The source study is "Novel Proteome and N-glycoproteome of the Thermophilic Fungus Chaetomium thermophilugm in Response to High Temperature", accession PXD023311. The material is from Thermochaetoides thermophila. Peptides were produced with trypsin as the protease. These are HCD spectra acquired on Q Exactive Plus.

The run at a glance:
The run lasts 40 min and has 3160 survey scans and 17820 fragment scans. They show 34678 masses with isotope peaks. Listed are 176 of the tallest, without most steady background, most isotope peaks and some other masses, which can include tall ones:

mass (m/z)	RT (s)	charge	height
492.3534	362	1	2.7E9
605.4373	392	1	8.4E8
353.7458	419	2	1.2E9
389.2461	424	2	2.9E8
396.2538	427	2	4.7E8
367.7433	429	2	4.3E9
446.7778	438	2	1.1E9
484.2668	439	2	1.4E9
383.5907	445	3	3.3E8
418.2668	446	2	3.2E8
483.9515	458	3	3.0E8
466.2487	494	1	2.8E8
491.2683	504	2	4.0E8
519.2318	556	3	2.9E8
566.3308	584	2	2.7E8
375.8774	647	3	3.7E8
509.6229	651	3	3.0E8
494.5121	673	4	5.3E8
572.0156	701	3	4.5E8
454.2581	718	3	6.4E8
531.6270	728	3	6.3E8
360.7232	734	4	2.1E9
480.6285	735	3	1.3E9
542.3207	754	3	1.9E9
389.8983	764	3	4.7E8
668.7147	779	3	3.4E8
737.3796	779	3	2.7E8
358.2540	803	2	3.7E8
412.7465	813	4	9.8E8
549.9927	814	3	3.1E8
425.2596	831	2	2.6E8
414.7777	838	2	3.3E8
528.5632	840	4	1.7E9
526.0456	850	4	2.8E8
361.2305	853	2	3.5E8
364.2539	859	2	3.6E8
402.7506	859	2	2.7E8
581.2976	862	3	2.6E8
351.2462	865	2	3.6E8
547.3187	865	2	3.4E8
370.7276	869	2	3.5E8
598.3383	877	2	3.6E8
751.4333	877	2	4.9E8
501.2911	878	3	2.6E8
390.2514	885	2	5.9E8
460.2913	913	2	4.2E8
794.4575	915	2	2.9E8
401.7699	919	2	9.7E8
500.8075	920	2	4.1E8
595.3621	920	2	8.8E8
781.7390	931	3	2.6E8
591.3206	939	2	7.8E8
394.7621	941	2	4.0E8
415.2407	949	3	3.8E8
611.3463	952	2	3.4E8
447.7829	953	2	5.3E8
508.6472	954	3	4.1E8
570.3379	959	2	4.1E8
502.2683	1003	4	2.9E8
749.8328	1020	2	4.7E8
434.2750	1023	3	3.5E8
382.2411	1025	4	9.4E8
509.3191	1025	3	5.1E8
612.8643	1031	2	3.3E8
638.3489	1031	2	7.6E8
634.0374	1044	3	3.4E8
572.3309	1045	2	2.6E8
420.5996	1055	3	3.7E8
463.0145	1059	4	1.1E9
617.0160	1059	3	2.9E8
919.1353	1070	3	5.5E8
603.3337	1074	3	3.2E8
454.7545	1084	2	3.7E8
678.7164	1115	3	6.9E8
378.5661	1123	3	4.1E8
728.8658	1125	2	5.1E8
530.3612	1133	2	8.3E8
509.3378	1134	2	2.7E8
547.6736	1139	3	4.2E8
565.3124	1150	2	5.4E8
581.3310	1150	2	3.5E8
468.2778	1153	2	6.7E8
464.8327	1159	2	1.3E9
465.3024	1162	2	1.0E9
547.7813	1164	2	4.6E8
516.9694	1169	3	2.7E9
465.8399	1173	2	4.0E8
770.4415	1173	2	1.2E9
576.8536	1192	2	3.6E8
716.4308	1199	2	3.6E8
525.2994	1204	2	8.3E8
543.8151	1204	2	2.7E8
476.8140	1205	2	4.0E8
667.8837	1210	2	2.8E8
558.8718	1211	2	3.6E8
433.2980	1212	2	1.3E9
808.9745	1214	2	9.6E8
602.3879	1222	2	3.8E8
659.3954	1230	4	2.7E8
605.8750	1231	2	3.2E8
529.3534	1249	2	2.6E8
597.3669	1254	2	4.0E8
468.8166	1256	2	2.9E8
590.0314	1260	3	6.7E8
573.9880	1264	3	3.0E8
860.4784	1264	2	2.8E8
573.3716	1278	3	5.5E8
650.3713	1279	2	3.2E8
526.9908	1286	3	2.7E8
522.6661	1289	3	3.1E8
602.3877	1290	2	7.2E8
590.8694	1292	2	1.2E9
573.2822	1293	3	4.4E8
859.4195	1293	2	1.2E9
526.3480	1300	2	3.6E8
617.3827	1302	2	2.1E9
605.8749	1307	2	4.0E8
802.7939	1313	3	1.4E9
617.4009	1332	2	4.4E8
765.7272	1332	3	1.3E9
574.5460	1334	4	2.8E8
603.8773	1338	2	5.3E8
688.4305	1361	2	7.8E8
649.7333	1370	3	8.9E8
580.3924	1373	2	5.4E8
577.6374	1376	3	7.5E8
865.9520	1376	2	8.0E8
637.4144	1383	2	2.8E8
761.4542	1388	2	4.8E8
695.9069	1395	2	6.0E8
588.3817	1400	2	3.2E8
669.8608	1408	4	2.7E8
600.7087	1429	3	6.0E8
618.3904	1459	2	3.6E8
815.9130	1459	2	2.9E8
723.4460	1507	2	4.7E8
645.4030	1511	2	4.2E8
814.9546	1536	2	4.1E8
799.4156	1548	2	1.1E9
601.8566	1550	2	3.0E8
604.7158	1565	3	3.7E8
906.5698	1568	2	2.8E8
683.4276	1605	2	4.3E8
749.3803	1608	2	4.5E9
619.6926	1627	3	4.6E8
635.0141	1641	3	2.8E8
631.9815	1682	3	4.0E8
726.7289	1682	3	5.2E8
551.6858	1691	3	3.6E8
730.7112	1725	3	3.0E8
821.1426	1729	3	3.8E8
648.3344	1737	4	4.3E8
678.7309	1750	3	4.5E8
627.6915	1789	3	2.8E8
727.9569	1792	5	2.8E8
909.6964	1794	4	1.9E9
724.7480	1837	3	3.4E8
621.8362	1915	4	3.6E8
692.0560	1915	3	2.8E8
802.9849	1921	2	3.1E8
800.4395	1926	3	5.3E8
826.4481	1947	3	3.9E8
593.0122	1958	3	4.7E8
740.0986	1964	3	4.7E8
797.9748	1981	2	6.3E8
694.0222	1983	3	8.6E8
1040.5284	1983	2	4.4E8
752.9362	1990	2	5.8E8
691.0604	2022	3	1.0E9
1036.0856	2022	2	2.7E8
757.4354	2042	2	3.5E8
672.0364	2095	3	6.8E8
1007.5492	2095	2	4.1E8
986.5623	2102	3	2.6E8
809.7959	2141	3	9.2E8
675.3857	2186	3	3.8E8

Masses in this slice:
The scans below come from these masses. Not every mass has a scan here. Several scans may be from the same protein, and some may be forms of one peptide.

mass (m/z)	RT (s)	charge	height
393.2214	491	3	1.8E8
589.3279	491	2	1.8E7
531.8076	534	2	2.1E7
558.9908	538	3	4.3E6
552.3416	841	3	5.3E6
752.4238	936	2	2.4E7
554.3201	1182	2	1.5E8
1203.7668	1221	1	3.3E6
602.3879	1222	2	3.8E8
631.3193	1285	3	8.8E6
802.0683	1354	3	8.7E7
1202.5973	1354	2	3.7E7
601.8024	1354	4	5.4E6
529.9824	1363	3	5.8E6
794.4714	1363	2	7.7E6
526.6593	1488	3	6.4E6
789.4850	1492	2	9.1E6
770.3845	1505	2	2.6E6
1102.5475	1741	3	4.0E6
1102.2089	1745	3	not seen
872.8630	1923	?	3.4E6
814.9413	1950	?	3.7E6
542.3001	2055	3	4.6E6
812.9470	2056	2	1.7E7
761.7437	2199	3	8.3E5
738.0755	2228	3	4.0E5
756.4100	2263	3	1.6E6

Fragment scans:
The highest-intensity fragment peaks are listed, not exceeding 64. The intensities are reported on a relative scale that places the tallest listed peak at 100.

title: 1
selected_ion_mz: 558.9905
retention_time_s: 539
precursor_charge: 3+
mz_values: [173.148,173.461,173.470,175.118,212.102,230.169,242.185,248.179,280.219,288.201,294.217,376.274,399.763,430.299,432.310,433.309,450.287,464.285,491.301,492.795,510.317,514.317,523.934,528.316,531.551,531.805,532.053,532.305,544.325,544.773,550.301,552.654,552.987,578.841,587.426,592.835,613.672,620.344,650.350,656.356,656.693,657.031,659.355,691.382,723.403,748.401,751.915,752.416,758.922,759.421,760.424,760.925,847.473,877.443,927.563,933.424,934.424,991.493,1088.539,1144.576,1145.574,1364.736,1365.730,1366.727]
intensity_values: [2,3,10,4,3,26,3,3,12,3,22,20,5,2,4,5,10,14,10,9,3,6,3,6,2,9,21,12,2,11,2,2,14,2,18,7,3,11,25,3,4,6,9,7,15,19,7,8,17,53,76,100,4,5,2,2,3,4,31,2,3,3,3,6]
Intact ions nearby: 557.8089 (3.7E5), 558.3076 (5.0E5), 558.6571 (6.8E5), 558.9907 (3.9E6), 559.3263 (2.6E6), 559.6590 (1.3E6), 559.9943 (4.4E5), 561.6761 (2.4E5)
Candidates, best first:
1) (tmt)-K(tmt)PNEGAEDK(tmt), probability 99%
What each peak is:
230.169: whole tag
294.217: b1^2+
376.274: y1
399.763: b3^2+
464.285: b4^2+
491.301: y2
492.795: b5^2+
528.316: b6^2+
544.773: y8^2+
552.987: parent-H2O^3+
587.426: b1
592.835: b7^2+
620.344: y3
650.350: b8^2+
691.382: y4
748.401: y5
877.443: y6
927.563: b4
991.493: y7
1088.539: y8

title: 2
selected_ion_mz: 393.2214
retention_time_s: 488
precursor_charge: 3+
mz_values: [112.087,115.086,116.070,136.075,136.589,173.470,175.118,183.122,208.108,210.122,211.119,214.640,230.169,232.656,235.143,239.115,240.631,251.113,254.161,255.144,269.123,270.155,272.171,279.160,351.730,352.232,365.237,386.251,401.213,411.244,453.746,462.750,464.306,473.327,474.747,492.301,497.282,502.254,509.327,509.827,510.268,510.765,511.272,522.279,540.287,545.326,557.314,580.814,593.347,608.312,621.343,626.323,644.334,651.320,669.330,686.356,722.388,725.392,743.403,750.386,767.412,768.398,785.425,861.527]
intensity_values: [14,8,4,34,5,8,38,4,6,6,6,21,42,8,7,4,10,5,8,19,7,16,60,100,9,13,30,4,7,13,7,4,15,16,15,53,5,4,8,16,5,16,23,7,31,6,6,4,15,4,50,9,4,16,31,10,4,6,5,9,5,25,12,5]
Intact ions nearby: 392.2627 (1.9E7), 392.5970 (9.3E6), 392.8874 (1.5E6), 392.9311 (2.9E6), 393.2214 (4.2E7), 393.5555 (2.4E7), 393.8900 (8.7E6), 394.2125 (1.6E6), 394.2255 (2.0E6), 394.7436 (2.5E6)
Candidates, best first:
1) (tmt)-YVEERPR, probability 99%
What each peak is:
112.087: imm. R-NH3
136.075: imm. Y
136.589: y2^2+
175.118: y1
214.640: y3^2+
230.169: whole tag
254.161: y2-H2O
255.144: y2-NH3
270.155: y4-H2O^2+
272.171: y2
279.160: y4^2+
365.237: a1
411.244: y3-NH3
453.746: b5^2+
464.306: a2
492.301: b2
540.287: y4-NH3
557.314: y4
593.347: a3
621.343: b3
669.330: y5-NH3
686.356: y5
722.388: a4
750.386: b4
767.412: y6-H2O
768.398: y6-NH3
785.425: y6

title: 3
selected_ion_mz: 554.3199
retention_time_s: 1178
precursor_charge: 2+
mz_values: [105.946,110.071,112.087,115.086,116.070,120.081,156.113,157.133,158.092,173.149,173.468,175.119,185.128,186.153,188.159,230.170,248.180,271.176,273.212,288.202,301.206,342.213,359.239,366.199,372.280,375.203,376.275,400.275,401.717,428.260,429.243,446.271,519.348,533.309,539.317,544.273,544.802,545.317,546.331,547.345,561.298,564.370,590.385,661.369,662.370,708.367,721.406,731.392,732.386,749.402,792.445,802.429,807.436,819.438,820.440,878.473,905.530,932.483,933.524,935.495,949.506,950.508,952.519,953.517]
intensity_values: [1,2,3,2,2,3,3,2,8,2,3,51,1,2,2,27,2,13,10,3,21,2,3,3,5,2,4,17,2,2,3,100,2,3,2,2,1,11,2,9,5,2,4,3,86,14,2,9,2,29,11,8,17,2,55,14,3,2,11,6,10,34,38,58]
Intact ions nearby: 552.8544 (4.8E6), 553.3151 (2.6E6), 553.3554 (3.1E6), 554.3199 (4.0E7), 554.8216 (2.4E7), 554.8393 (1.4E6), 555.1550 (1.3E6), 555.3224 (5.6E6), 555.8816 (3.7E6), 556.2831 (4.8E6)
Candidates, best first:
1) (tmt)-AVFDSAIR, probability 99%
What each peak is:
112.087: imm. R-NH3
120.081: imm. F
157.133: internal AI-CO
158.092: y1-NH3
175.119: y1
185.128: internal AI
230.170: whole tag
271.176: y2-NH3
273.212: a1
288.202: y2
301.206: b1
342.213: y3-NH3
359.239: y3
372.280: a2
400.275: b2
428.260: y4-H2O
429.243: y4-NH3
446.271: y4
519.348: a3
544.273: y5-NH3
545.317: parent-H2O^2+
547.345: b3
561.298: y5
662.370: b4
708.367: y6
721.406: a5
731.392: b5-H2O
749.402: b5
792.445: a6
802.429: b6-H2O
807.436: y7
820.440: b6
905.530: a7
933.524: b7

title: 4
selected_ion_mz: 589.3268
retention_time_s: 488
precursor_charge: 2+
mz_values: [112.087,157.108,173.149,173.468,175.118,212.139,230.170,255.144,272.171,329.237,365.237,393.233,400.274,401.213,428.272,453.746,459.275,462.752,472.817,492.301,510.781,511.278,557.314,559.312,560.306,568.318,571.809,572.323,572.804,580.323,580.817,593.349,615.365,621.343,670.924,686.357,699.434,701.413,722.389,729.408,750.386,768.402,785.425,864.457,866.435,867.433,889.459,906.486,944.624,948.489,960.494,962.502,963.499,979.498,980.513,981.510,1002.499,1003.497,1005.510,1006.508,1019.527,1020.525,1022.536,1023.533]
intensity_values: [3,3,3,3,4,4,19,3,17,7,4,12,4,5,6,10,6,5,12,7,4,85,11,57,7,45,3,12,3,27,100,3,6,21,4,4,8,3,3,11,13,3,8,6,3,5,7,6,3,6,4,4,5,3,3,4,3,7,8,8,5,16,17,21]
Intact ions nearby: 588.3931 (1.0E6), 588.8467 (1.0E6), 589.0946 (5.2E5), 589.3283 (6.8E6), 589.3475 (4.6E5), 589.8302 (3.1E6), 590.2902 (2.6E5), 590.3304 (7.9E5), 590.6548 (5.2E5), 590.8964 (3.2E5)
The same neutral mass as scan 2, at another charge and at about the same time. The peaks in common include scan 2's b3, b4, b5^2+, y1, y2, y4, y5 and y6.
Candidates, best first:
1) (tmt)-YVEERPR, probability 99%
What each peak is:
112.087: imm. R-NH3
157.108: y1-H2O
175.118: y1
230.170: whole tag
255.144: y2-NH3
272.171: y2
365.237: a1
393.233: b1
428.272: y3
453.746: b5^2+
492.301: b2
557.314: y4
580.323: parent-H2O^2+
580.817: parent-NH3^2+
593.349: a3
621.343: b3
686.357: y5
722.389: a4
750.386: b4
768.402: y6-NH3
785.425: y6
889.459: b5-NH3
906.486: b5

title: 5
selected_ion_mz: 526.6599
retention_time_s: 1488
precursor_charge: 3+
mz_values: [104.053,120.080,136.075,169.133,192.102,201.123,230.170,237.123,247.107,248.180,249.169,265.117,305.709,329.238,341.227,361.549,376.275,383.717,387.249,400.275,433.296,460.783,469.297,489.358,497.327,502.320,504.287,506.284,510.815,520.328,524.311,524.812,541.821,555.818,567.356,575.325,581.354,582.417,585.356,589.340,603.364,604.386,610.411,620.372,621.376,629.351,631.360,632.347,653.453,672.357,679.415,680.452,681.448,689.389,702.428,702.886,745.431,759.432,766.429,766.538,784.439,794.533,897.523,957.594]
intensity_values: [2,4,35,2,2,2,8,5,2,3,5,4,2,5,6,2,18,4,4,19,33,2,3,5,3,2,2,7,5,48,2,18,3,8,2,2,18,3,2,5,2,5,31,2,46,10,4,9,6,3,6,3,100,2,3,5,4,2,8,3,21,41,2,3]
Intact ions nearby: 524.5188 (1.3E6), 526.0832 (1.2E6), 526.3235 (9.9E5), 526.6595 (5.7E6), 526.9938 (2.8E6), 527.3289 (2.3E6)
Candidates, best first:
1) (tmt)-VAPIAIYTSGK(tmt), probability 99%
What each peak is:
136.075: imm. Y
230.170: whole tag
237.123: internal YT-CO
247.107: internal YT-H2O
265.117: internal YT
329.238: b1
376.275: y1
383.717: y5-H2O^2+
400.275: b2
433.296: y2
497.327: b3
502.320: y3-H2O
520.328: y3
582.417: a4
603.364: y4-H2O
610.411: b4
621.376: y4
653.453: a5
681.448: b5
766.429: y5-H2O
766.538: a6
784.439: y5
794.533: b6
897.523: y6
957.594: b7

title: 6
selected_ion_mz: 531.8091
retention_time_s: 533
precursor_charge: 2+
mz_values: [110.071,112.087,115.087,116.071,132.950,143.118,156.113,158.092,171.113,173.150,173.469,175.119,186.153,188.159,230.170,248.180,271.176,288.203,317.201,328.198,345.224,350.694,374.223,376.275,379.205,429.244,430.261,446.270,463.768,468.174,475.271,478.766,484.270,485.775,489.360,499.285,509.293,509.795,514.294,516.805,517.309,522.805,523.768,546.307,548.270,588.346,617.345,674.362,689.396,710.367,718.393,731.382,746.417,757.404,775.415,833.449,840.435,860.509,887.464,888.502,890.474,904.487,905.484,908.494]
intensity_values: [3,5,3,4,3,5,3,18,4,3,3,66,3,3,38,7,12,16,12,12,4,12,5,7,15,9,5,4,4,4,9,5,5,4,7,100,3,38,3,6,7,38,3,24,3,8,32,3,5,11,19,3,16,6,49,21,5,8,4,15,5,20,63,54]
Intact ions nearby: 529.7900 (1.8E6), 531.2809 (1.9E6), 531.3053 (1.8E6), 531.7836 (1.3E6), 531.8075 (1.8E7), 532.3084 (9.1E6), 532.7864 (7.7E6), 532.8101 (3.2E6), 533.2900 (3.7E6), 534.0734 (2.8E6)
Candidates, best first:
1) (tmt)-SGTAATGLR, probability 99%
What each peak is:
112.087: imm. R-NH3
143.118: internal GL-CO
158.092: y1-NH3
171.113: internal GL
175.119: y1
230.170: whole tag
271.176: y2-NH3
288.203: y2
317.201: b1
328.198: y3-NH3
345.224: y3
374.223: b2
429.244: y4-NH3
446.270: y4
475.271: b3
517.309: y5
522.805: parent-H2O^2+
546.307: b4
588.346: y6
617.345: b5
689.396: y7
718.393: b6
746.417: y8
757.404: b7-H2O
775.415: b7
860.509: a8
888.502: b8

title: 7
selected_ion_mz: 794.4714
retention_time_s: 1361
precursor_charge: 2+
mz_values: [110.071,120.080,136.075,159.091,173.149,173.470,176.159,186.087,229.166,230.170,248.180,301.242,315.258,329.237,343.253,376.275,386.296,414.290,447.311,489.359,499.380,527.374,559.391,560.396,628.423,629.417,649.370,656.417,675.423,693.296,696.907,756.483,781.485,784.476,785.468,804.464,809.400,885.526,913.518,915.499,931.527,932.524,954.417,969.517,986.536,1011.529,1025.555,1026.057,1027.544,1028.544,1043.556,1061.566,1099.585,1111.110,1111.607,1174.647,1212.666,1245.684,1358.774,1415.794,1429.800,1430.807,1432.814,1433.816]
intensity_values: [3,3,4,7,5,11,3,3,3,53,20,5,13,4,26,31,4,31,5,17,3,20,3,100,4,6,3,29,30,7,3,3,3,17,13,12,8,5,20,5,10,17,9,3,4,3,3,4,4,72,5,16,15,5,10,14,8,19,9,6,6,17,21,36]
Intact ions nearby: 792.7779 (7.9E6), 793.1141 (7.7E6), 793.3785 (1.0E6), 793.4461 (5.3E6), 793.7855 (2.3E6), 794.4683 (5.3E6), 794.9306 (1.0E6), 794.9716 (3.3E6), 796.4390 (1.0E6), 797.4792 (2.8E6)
Candidates, best first:
1) (tmt)-LALEQEN(deam)ALK(tmt), probability 99%
What each peak is:
230.170: whole tag
315.258: a1
343.253: b1
376.275: y1
386.296: a2
414.290: b2
489.359: y2
499.380: a3
527.374: b3
560.396: y3
628.423: a4
656.417: b4
675.423: y4
756.483: a5
784.476: b5
785.468: parent-H2O^2+
804.464: y5
885.526: a6
913.518: b6
915.499: y6-NH3
932.524: y6
1028.544: b7
1043.556: y7-H2O
1061.566: y7
1099.585: b8
1174.647: y8
1212.666: b9
1245.684: y9

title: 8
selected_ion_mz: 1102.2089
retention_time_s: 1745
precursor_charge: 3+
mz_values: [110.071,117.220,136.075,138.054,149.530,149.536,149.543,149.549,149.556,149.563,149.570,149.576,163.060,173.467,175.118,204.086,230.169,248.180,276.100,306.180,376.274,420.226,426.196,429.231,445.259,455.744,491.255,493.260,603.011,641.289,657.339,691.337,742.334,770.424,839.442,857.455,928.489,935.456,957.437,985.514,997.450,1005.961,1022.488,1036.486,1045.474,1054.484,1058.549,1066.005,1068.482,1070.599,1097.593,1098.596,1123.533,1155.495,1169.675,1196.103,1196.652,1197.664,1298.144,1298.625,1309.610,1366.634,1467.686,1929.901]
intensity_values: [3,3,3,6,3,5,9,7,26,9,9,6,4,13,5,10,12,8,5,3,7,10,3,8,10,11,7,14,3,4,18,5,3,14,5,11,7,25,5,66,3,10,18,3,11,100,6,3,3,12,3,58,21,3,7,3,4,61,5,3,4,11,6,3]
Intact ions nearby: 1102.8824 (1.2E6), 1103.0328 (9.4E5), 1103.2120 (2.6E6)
Candidates, best first:
1) (tmt)-NTPDLSAGLVPPGSSSQTGWTSPFAEQTSR, probability 99%
What each peak is:
175.118: y1
230.169: whole tag
426.196: internal PPGSS
445.259: b2
491.255: y4
657.339: b4
691.337: y6
770.424: b5
839.442: b6-H2O
857.455: b6
928.489: b7
935.456: y8
957.437: y18^2+
985.514: b8
997.450: y19-NH3^2+
1005.961: y19^2+
1022.488: y9
1045.474: y20-H2O^2+
1054.484: y20^2+
1070.599: a9
1098.596: b9
1123.533: y10
1169.675: a10
1197.664: b10
1309.610: y11
1366.634: y12
1467.686: y13

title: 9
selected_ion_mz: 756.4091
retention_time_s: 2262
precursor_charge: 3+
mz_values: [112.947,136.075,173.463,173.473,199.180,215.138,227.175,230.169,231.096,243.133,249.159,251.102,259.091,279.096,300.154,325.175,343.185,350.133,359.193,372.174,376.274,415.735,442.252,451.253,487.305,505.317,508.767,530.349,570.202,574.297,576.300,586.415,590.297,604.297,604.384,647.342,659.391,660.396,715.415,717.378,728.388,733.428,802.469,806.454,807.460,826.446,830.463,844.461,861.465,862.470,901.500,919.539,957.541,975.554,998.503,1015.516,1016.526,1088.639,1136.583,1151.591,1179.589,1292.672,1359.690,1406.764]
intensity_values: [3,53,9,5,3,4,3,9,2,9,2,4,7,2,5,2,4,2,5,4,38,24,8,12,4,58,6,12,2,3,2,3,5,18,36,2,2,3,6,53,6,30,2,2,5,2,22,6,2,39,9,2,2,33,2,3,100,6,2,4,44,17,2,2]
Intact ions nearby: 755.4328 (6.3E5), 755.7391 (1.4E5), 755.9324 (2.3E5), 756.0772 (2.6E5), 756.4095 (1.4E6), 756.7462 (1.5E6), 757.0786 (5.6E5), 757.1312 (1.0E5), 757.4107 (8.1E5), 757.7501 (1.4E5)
Candidates, best first:
1) (tmt)-MGADLIADYIIEEVEK(tmt), probability 99%
What each peak is:
136.075: imm. Y
199.180: internal LI-CO
215.138: internal IE-CO
227.175: internal LI
230.169: whole tag
231.096: internal EE-CO
243.133: internal IE
251.102: internal DY-CO
259.091: internal EE
279.096: internal DY
300.154: internal ADL
350.133: internal ADY
372.174: internal IEE
376.274: y1
487.305: y2-H2O
505.317: y2
576.300: a4
604.297: b4
604.384: y3
715.415: y4-H2O
717.378: b5
733.428: y4
802.469: a6
830.463: b6
844.461: y5-H2O
862.470: y5
901.500: b7
957.541: y6-H2O
975.554: y6
1016.526: b8
1088.639: y7
1151.591: a9
1179.589: b9
1292.672: b10

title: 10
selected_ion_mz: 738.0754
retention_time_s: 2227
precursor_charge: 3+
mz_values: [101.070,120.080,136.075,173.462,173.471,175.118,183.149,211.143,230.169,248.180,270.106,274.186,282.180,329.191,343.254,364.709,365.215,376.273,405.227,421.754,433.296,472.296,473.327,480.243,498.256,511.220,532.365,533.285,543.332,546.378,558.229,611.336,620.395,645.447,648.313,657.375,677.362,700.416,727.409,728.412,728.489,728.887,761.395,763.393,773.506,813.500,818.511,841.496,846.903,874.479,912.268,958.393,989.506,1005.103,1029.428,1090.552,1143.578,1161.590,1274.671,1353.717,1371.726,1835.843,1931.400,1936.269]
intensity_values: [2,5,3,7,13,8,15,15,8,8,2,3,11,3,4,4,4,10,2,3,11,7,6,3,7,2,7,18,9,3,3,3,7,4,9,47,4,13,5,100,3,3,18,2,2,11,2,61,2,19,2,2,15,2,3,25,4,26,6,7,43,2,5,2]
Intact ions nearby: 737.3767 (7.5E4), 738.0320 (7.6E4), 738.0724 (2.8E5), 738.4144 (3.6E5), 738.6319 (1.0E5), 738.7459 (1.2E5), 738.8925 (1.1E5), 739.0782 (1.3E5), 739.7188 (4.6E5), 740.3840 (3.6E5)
Candidates, best first:
1) (tmt)-LEANAIPLATDIIDQMVR, probability 99%
What each peak is:
101.070: imm. Q
175.118: y1
183.149: internal IP-CO
211.143: internal IP
230.169: whole tag
274.186: y2
282.180: internal AIP
343.254: b1
405.227: y3
472.296: b2
498.256: internal PLATD
533.285: y4
543.332: b3
611.336: internal PLATDI
648.313: y5
657.375: b4
677.362: y12-H2O^2+
700.416: a5
728.412: b5
761.395: y6
813.500: a6
841.496: b6
874.479: y7
989.506: y8
1090.552: y9
1143.578: y10-H2O
1161.590: y10
1274.671: y11
1353.717: y12-H2O
1371.726: y12

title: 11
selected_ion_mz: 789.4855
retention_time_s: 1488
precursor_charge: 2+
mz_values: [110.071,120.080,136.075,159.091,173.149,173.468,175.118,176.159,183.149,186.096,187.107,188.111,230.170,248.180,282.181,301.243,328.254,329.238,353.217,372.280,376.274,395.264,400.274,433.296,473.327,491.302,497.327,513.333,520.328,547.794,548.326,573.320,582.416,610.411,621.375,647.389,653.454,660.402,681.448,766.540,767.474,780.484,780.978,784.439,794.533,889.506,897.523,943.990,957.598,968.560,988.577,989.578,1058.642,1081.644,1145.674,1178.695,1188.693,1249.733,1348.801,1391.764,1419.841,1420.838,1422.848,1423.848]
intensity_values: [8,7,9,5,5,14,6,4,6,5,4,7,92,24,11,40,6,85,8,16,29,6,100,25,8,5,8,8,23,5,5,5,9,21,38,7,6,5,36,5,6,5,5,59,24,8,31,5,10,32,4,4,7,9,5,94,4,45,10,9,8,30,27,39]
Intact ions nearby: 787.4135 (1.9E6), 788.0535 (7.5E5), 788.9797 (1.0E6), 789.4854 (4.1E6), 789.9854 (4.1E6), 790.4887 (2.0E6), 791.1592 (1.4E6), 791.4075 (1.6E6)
Same neutral mass as scan 5, in a different charge state and at about the same time. Recurring here: scan 5's b6, b7, y1, y2, y3, y4, y5 and y6.
Candidates, best first:
1) (tmt)-VAPIAIYTSGK(tmt), probability 99%
What each peak is:
136.075: imm. Y
230.170: whole tag
282.181: internal API
301.243: a1
329.238: b1
353.217: internal APIA
372.280: a2
376.274: y1
395.264: internal PIAI
400.274: b2
433.296: y2
497.327: b3
520.328: y3
582.416: a4
610.411: b4
621.375: y4
653.454: a5
681.448: b5
766.540: a6
780.484: parent-H2O^2+
780.978: parent-NH3^2+
784.439: y5
794.533: b6
897.523: y6
957.598: b7
968.560: y7
1058.642: b8
1081.644: y8
1145.674: b9
1178.695: y9
1249.733: y10

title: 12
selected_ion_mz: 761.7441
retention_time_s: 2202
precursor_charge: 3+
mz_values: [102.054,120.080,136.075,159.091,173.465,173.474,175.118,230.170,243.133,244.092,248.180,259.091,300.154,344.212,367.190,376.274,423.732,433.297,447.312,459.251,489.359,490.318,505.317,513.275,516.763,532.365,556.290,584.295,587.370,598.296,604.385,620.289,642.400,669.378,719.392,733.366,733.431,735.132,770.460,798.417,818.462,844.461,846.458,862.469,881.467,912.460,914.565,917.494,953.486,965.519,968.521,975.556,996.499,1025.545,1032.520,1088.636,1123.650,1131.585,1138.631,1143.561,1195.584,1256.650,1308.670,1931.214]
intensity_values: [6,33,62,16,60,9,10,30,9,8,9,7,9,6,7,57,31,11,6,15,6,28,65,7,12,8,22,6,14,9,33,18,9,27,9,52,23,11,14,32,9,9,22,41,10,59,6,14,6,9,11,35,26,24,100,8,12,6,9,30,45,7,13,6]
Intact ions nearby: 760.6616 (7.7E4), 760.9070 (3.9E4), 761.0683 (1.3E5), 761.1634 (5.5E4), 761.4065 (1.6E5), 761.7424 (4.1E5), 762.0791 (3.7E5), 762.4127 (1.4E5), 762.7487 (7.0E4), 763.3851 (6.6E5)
Against scan 9, this peptide measures about 16.01 Da heavier. Recurring here: that scan's y1, y2, y3, y4, y5, y6 and y7. Moved by the same mass: scan 9's b4 to 620.289, b5 to 733.366, b6 to 846.458, b7 to 917.494, b8 to 1032.520.
Candidates, best first:
1) (tmt)-M(ox)GADLIADYIIEEVEK(tmt), probability 99%
What each peak is:
102.054: imm. E
136.075: imm. Y
230.170: whole tag
243.133: internal IE
244.092: internal GAD
259.091: internal EE
300.154: internal ADL
376.274: y1
505.317: y2
556.290: b4-CH4SO
604.385: y3
620.289: b4
669.378: b5-CH4SO
719.392: y10^2+
733.366: b5
733.431: y4
818.462: a6
844.461: y5-H2O
846.458: b6
862.469: y5
881.467: y13-NH3^2+
917.494: b7
968.521: b8-CH4SO
975.556: y6
1032.520: b8
1088.636: y7
1131.585: b9-CH4SO
1195.584: b9
1308.670: b10

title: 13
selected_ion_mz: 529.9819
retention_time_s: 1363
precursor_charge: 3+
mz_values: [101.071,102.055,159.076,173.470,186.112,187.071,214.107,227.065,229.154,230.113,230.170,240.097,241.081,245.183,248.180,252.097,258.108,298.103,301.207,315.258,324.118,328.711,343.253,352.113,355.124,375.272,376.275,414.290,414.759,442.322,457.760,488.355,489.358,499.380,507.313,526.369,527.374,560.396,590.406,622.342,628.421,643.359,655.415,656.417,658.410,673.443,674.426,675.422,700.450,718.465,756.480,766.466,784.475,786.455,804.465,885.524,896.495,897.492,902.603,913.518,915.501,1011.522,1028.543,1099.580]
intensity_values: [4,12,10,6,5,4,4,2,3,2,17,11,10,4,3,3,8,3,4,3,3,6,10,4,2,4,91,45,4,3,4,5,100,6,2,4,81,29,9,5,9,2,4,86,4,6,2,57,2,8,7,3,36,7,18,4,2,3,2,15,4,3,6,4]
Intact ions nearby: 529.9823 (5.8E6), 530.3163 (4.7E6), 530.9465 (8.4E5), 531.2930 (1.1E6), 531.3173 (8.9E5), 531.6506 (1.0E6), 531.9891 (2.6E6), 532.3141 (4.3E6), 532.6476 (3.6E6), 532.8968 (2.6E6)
The same neutral mass as scan 7, at another charge and at about the same time. Shared peaks include that scan's b6, b7, b8, y1, y2, y3, y4 and y5.
Candidates, best first:
1) (tmt)-LALEQEN(deam)ALK(tmt), probability 99%
What each peak is:
101.071: imm. Q
102.055: imm. E
159.076: internal N(deam)A-CO
187.071: internal N(deam)A
230.113: internal EQ-CO
230.170: whole tag
240.097: internal EQ-H2O
245.183: y2^2+
258.108: internal EQ
315.258: a1
343.253: b1
376.275: y1
414.290: b2
457.760: y6-H2O^2+
489.358: y2
499.380: a3
527.374: b3
560.396: y3
628.421: a4
656.417: b4
675.422: y4
756.480: a5
766.466: b5-H2O
784.475: b5
786.455: y5-H2O
804.465: y5
885.524: a6
896.495: b6-NH3
913.518: b6
915.501: y6-NH3
1011.522: b7-NH3
1028.543: b7
1099.580: b8

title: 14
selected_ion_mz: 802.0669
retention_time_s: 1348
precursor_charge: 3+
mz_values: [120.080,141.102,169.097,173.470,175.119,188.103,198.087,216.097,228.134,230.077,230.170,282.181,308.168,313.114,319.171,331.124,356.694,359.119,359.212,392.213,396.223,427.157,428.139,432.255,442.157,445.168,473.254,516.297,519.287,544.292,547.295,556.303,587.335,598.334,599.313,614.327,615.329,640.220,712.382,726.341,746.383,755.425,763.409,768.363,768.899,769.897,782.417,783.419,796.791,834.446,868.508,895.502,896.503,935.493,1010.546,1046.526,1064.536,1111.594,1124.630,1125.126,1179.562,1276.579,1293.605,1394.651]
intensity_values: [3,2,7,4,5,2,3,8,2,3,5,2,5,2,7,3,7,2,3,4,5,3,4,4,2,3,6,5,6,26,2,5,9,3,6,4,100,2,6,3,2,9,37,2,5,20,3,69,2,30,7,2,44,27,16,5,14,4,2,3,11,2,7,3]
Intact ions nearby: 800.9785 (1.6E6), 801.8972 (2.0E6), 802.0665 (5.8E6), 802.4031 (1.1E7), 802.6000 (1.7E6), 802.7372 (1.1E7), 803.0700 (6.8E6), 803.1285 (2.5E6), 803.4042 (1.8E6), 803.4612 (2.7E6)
Candidates, best first:
1) (tmt)-ENAAPAINTNDETAFPSLGSR, probability 99%
What each peak is:
120.080: imm. F
141.102: internal AP-CO
169.097: internal AP
175.119: y1
188.103: internal NT-CO
198.087: internal NT-H2O
216.097: internal NT
228.134: internal IN
230.077: internal ND
230.170: whole tag
282.181: internal PAI
313.114: internal TND-H2O
319.171: y3
331.124: internal TND
359.119: internal NDE
359.212: b1
396.223: internal PAIN
432.255: y4
445.168: internal NTND
473.254: b2
516.297: a3
519.287: y5
544.292: b3
587.335: a4
598.334: y6-H2O
599.313: y6-NH3
615.329: b4
712.382: b5
746.383: y7-NH3
755.425: a6
763.409: y7
783.419: b6
834.446: y8
868.508: a7
896.503: b7
935.493: y9
1010.546: b8
1046.526: y10-H2O
1064.536: y10
1111.594: b9
1179.562: y11
1276.579: y12-NH3
1293.605: y12
1394.651: y13

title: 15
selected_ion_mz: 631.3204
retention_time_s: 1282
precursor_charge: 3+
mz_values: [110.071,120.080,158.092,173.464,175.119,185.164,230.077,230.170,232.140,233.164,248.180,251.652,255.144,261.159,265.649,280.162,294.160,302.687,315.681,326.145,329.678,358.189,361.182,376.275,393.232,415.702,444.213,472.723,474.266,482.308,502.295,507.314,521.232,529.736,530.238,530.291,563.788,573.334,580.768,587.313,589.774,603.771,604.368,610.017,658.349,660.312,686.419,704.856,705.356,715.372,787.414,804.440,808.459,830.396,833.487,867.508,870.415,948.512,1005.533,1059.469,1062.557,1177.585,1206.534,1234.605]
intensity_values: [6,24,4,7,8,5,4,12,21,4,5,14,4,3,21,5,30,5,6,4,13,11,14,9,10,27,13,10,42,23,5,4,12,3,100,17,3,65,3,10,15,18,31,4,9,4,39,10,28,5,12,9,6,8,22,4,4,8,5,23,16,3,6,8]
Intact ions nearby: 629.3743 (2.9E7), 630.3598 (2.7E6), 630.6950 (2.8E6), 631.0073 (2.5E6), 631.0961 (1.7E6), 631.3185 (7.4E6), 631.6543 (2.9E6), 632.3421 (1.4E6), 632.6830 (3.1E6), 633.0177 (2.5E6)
Candidates, best first:
1) (tmt)-YHGAGDGGDFLVIEGR, probability 99%
What each peak is:
110.071: imm. H
120.080: imm. F
158.092: y1-NH3
175.119: y1
230.077: internal GDG
230.170: whole tag
232.140: y2
233.164: internal FL-CO
261.159: internal FL
265.649: b2^2+
294.160: b3^2+
329.678: b4^2+
358.189: b5^2+
361.182: y3
393.232: b1
415.702: b6^2+
444.213: b7^2+
472.723: b8^2+
474.266: y4
502.295: a2
521.232: b9-H2O^2+
530.238: b9^2+
530.291: b2
573.334: y5
587.313: b3
603.771: b10^2+
658.349: b4
660.312: b11^2+
686.419: y6
715.372: b5
830.396: b6
833.487: y7
948.512: y8
1005.533: y9
1059.469: b9
1062.557: y10
1177.585: y11
1206.534: b10
1234.605: y12

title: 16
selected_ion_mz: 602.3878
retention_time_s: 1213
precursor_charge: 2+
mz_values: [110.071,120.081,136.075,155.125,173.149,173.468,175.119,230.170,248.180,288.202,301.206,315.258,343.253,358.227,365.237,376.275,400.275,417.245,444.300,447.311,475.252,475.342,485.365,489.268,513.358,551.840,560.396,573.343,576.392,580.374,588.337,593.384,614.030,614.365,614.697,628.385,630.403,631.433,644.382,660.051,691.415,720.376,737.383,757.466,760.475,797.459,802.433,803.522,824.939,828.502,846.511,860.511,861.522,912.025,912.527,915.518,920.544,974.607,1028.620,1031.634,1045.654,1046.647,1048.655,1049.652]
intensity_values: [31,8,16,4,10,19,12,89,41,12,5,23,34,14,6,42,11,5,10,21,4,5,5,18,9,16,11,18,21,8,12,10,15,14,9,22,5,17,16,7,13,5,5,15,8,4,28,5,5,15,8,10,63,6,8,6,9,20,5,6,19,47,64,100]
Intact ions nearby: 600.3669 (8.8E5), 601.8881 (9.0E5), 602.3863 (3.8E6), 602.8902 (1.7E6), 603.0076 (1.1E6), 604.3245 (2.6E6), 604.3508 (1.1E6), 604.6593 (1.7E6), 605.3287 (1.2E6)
Candidates, best first:
1) (tmt)-ITEALAK(tmt), probability 99%
What each peak is:
230.170: whole tag
315.258: a1
343.253: b1
376.275: y1
444.300: b2
447.311: y2
560.396: y3
573.343: b3
593.384: parent-H2O^2+
631.433: y4
644.382: b4
757.466: b5
760.475: y5
828.502: b6
861.522: y6

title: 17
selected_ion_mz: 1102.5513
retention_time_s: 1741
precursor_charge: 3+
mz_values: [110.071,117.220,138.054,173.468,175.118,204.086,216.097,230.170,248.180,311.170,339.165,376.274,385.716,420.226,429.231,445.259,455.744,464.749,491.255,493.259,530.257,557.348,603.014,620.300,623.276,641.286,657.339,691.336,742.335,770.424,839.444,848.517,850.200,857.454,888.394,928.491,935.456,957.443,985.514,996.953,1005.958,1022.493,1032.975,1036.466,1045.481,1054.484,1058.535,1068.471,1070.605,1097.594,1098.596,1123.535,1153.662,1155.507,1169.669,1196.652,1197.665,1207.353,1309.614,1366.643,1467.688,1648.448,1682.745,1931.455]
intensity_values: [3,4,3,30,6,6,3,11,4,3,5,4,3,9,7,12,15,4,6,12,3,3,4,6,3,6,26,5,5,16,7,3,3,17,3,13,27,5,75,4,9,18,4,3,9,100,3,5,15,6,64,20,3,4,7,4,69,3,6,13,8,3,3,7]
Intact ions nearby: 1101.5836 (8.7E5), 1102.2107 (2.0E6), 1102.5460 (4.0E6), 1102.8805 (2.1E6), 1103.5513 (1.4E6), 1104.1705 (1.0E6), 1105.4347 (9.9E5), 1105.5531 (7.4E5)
Candidates, best first:
1) (tmt)-NTPDLSAGLVPPGSSSQTGWTSPFAEQTSR isolated at M+1, probability 99%
What each peak is:
175.118: y1
216.097: internal SQ
230.170: whole tag
339.165: internal PPGS
445.259: b2
491.255: y4
620.300: y5
657.339: b4
691.336: y6
770.424: b5
839.444: b6-H2O
857.454: b6
928.491: b7
935.456: y8
985.514: b8
996.953: y19-H2O^2+
1005.958: y19^2+
1022.493: y9
1045.481: y20-H2O^2+
1054.484: y20^2+
1070.605: a9
1098.596: b9
1123.535: y10
1169.669: a10
1197.665: b10
1309.614: y11
1366.643: y12
1467.688: y13

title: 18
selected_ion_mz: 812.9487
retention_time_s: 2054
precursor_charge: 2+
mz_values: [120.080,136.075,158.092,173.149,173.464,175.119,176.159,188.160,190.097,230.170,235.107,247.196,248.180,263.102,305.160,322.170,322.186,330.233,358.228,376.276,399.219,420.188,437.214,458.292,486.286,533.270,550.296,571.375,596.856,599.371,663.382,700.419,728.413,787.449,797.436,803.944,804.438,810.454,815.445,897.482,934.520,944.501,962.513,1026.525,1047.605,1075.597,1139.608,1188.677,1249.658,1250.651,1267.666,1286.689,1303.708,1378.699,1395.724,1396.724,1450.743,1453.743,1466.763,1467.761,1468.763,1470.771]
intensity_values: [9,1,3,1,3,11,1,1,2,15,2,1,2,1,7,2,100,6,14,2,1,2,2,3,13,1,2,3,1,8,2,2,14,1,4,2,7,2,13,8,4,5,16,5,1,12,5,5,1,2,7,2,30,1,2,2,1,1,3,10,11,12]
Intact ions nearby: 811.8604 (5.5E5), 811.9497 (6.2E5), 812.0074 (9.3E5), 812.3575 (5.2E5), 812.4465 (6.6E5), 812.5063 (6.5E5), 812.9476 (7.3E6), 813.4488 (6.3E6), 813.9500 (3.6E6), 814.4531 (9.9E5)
Candidates, best first:
1) (tmt)-QQLESFILDFR, probability 99%
What each peak is:
120.080: imm. F
158.092: y1-NH3
175.119: y1
230.170: whole tag
235.107: internal SF
263.102: internal DF
305.160: y2-NH3
322.186: y2
330.233: a1
358.228: b1
420.188: y3-NH3
437.214: y3
458.292: a2
486.286: b2
533.270: y4-NH3
550.296: y4
571.375: a3
599.371: b3
663.382: y5
700.419: a4
728.413: b4
787.449: a5
797.436: b5-H2O
803.944: parent-H2O^2+
804.438: parent-NH3^2+
810.454: y6
815.445: b5
897.482: y7
934.520: a6
944.501: b6-H2O
962.513: b6
1026.525: y8
1047.605: a7
1075.597: b7
1139.608: y9
1188.677: b8
1249.658: y10-H2O
1250.651: y10-NH3
1267.666: y10
1286.689: b9-NH3
1303.708: b9

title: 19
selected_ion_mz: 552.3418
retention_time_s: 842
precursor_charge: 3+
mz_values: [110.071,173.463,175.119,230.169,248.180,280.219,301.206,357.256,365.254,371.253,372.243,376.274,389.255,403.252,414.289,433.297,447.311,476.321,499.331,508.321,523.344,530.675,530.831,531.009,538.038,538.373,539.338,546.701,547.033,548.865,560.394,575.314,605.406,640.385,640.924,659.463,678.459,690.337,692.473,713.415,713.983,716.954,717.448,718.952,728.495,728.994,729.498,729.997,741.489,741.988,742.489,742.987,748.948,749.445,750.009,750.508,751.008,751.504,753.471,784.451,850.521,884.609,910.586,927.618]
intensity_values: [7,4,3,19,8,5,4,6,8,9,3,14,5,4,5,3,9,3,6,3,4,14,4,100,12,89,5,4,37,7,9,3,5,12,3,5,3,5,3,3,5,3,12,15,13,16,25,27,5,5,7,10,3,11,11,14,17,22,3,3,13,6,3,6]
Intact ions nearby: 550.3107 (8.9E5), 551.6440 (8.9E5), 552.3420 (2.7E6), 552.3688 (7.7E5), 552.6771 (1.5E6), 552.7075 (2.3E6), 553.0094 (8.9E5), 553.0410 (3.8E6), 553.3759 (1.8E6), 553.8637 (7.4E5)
Candidates, best first:
1) (tmt)-K(tmt)M(ox)APITYK(tmt), probability 90%
What each peak is:
230.169: whole tag
376.274: y1
403.252: b3^2+
508.321: b5^2+
531.009: parent-CH4SO^3+
539.338: y2
640.385: y3
753.471: y4
850.521: y5

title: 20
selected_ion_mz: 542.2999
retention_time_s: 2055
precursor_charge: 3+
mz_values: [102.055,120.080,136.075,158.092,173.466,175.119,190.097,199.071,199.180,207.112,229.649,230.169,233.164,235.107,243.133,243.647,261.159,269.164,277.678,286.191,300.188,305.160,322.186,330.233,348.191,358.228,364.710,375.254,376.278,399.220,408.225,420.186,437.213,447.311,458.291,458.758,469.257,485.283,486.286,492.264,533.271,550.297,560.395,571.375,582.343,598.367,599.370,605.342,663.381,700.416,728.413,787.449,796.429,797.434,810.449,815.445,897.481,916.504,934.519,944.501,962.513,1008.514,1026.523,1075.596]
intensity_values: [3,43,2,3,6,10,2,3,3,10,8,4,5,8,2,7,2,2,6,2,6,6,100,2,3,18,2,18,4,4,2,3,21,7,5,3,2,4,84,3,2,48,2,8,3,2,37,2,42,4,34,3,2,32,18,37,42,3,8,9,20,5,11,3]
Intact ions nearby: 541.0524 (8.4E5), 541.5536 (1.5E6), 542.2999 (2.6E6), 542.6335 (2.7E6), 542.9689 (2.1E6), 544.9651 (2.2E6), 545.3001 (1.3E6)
The same neutral mass as scan 18, in a different charge state and at about the same time. Shared peaks include scan 18's y1, y2, y3, y4, y5, y6, y7 and y8.
Candidates, best first:
1) (tmt)-QQLESFILDFR, probability 99%
What each peak is:
102.055: imm. E
120.080: imm. F
158.092: y1-NH3
175.119: y1
207.112: internal SF-CO
230.169: whole tag
233.164: internal FI-CO
235.107: internal SF
243.133: internal LE
261.159: internal FI
305.160: y2-NH3
322.186: y2
330.233: a1
348.191: internal SFI
358.228: b1
420.186: y3-NH3
437.213: y3
458.291: a2
469.257: b2-NH3
486.286: b2
533.271: y4-NH3
550.297: y4
571.375: a3
582.343: b3-NH3
599.370: b3
663.381: y5
700.416: a4
728.413: b4
787.449: a5
797.434: b5-H2O
810.449: y6
815.445: b5
897.481: y7
934.519: a6
944.501: b6-H2O
962.513: b6
1008.514: y8-H2O
1026.523: y8
1075.596: b7

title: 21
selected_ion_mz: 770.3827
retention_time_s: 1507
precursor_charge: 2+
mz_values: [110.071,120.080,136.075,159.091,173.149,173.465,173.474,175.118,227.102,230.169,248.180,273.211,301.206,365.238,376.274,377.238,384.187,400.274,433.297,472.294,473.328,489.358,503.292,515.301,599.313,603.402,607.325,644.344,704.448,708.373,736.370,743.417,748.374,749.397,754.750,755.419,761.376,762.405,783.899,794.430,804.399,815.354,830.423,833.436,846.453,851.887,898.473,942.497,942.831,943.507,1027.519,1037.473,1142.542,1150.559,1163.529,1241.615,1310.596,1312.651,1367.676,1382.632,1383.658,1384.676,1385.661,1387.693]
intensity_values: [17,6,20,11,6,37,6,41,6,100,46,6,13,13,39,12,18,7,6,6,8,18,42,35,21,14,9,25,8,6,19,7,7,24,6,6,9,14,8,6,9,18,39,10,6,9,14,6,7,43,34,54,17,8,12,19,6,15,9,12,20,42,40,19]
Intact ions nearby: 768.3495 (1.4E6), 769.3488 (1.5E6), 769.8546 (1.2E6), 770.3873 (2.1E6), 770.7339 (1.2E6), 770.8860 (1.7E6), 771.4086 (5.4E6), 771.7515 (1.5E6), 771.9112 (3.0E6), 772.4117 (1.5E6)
Candidates, best first:
1) (tmt)-FTEEWDISQR, probability 99%
What each peak is:
120.080: imm. F
159.091: imm. W
175.118: y1
230.169: whole tag
377.238: b1
503.292: y4
607.325: b3
708.373: a4
736.370: b4
761.376: parent-H2O^2+
804.399: y6
1037.473: b6
1150.559: b7
1163.529: y9

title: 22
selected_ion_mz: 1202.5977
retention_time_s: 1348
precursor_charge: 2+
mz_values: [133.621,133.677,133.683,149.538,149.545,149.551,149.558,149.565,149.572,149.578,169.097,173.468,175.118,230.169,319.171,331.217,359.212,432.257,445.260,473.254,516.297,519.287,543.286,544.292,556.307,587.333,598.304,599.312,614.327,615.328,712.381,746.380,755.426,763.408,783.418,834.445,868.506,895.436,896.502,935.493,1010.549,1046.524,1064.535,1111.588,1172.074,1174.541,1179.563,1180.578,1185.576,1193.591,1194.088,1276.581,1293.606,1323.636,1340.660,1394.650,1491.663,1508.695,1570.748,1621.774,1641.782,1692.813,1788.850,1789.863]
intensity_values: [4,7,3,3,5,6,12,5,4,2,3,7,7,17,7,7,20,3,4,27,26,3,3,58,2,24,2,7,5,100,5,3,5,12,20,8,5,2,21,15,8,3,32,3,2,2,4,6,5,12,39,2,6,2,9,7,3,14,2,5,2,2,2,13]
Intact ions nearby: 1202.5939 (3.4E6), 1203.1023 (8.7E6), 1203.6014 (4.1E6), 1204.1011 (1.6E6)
Same neutral mass as scan 14, at another charge and at about the same time. Shared peaks include scan 14's y5, y7, y8, y9, y10, y11, y12 and y13.
Candidates, best first:
1) (tmt)-ENAAPAINTNDETAFPSLGSR, probability 99%
What each peak is:
169.097: internal AP
175.118: y1
230.169: whole tag
319.171: y3
331.217: a1
359.212: b1
432.257: y4
445.260: a2
473.254: b2
516.297: a3
519.287: y5
544.292: b3
587.333: a4
598.304: b4-NH3
599.312: y6-NH3
615.328: b4
712.381: b5
746.380: y7-NH3
755.426: a6
763.408: y7
783.418: b6
834.445: y8
868.506: a7
895.436: y17^2+
896.502: b7
935.493: y9
1010.549: b8
1046.524: y10-H2O
1064.535: y10
1111.588: b9
1179.563: y11
1193.591: parent-H2O^2+
1194.088: parent-NH3^2+
1276.581: y12-NH3
1293.606: y12
1323.636: b11-NH3
1340.660: b11
1394.650: y13
1491.663: y14-NH3
1508.695: y14
1570.748: b13
1621.774: y15
1641.782: b14
1692.813: y16
1788.850: b15
1789.863: y17

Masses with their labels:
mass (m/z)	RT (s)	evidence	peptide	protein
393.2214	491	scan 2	(tmt)-YVEERPR	Hyaluronan/mRNA-binding protein domain-containing protein (G0S428)
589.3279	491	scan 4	(tmt)-YVEERPR	Hyaluronan/mRNA-binding protein domain-containing protein (G0S428)
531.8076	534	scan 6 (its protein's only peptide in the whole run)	(tmt)-SGTAATGLR	Trafficking protein particle complex subunit 2-like protein (G0S9B0) (rests on one peptide)
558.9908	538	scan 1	(tmt)-K(tmt)PNEGAEDK(tmt)	Hyaluronan/mRNA-binding protein domain-containing protein (G0S428)
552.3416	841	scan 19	(tmt)-K(tmt)M(ox)APITYK(tmt)	GTPase rac-like protein (G0S1B9)
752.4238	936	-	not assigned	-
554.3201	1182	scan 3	(tmt)-AVFDSAIR	GTPase rac-like protein (G0S1B9)
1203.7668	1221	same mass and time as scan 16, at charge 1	(tmt)-ITEALAK(tmt)	DNA replication licensing factor MCM5 (G0S7R5)
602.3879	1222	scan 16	(tmt)-ITEALAK(tmt)	DNA replication licensing factor MCM5 (G0S7R5)
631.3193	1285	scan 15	(tmt)-YHGAGDGGDFLVIEGR	Lethal giant larvae (Lgl)-like C-terminal domain-containing protein (G0S2D5)
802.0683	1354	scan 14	(tmt)-ENAAPAINTNDETAFPSLGSR	Hyaluronan/mRNA-binding protein domain-containing protein (G0S428)
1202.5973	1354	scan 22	(tmt)-ENAAPAINTNDETAFPSLGSR	Hyaluronan/mRNA-binding protein domain-containing protein (G0S428)
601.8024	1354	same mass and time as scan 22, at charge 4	(tmt)-ENAAPAINTNDETAFPSLGSR	Hyaluronan/mRNA-binding protein domain-containing protein (G0S428)
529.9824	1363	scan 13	(tmt)-LALEQEN(deam)ALK(tmt)	Hyaluronan/mRNA-binding protein domain-containing protein (G0S428)
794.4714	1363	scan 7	(tmt)-LALEQEN(deam)ALK(tmt)	Hyaluronan/mRNA-binding protein domain-containing protein (G0S428)
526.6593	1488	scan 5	(tmt)-VAPIAIYTSGK(tmt)	DNA replication licensing factor MCM5 (G0S7R5)
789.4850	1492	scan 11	(tmt)-VAPIAIYTSGK(tmt)	DNA replication licensing factor MCM5 (G0S7R5)
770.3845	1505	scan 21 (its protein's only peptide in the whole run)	(tmt)-FTEEWDISQR	Putative phosphatidylinositol 4,5-bisphosphate protein (G0SAZ0) (rests on one peptide)
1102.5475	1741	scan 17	(tmt)-NTPDLSAGLVPPGSSSQTGWTSPFAEQTSR isolated at M+1	Lethal giant larvae (Lgl)-like C-terminal domain-containing protein (G0S2D5)
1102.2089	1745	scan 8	(tmt)-NTPDLSAGLVPPGSSSQTGWTSPFAEQTSR	Lethal giant larvae (Lgl)-like C-terminal domain-containing protein (G0S2D5)
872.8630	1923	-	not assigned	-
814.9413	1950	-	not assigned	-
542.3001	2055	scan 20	(tmt)-QQLESFILDFR	DNA replication licensing factor MCM5 (G0S7R5)
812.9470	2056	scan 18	(tmt)-QQLESFILDFR	DNA replication licensing factor MCM5 (G0S7R5)
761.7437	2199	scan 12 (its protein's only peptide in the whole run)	(tmt)-M(ox)GADLIADYIIEEVEK(tmt)	Trehalose synthase-like protein (G0S338) (rests on one peptide)
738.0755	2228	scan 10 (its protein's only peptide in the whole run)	(tmt)-LEANAIPLATDIIDQMVR	Pre-rRNA-processing protein RIX1 (G0S5R0) (rests on one peptide)
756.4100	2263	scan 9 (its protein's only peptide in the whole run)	(tmt)-MGADLIADYIIEEVEK(tmt)	Trehalose synthase-like protein (G0S338) (rests on one peptide)

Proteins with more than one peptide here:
- Scans 1, 2, 4, 7, 13, 14 and 22: 4 peptides of Hyaluronan/mRNA-binding protein domain-containing protein (CTHT_0022330, G0S428, Chaetomium thermophilum). These scans cover residues 184-193, 196-204, 245-251 and 282-302 of its 302 residues.
- Scans 3 and 19: 2 peptides of GTPase rac-like protein (CTHT_0013050, G0S1B9, Chaetomium thermophilum). These scans cover residues 137-144 and 171-178 of its 199 residues.
- Scans 5, 11, 16, 18 and 20: 3 peptides of DNA replication licensing factor MCM5 (CTHT_0028550, G0S7R5, Chaetomium thermophilum). These scans cover residues 28-38, 385-395 and 583-589 of its 702 residues.
- Scans 8, 15 and 17: 2 peptides of Lethal giant larvae (Lgl)-like C-terminal domain-containing protein (CTHT_0016850, G0S2D5, Chaetomium thermophilum). These scans cover residues 8-37 and 929-944 of its 1065 residues.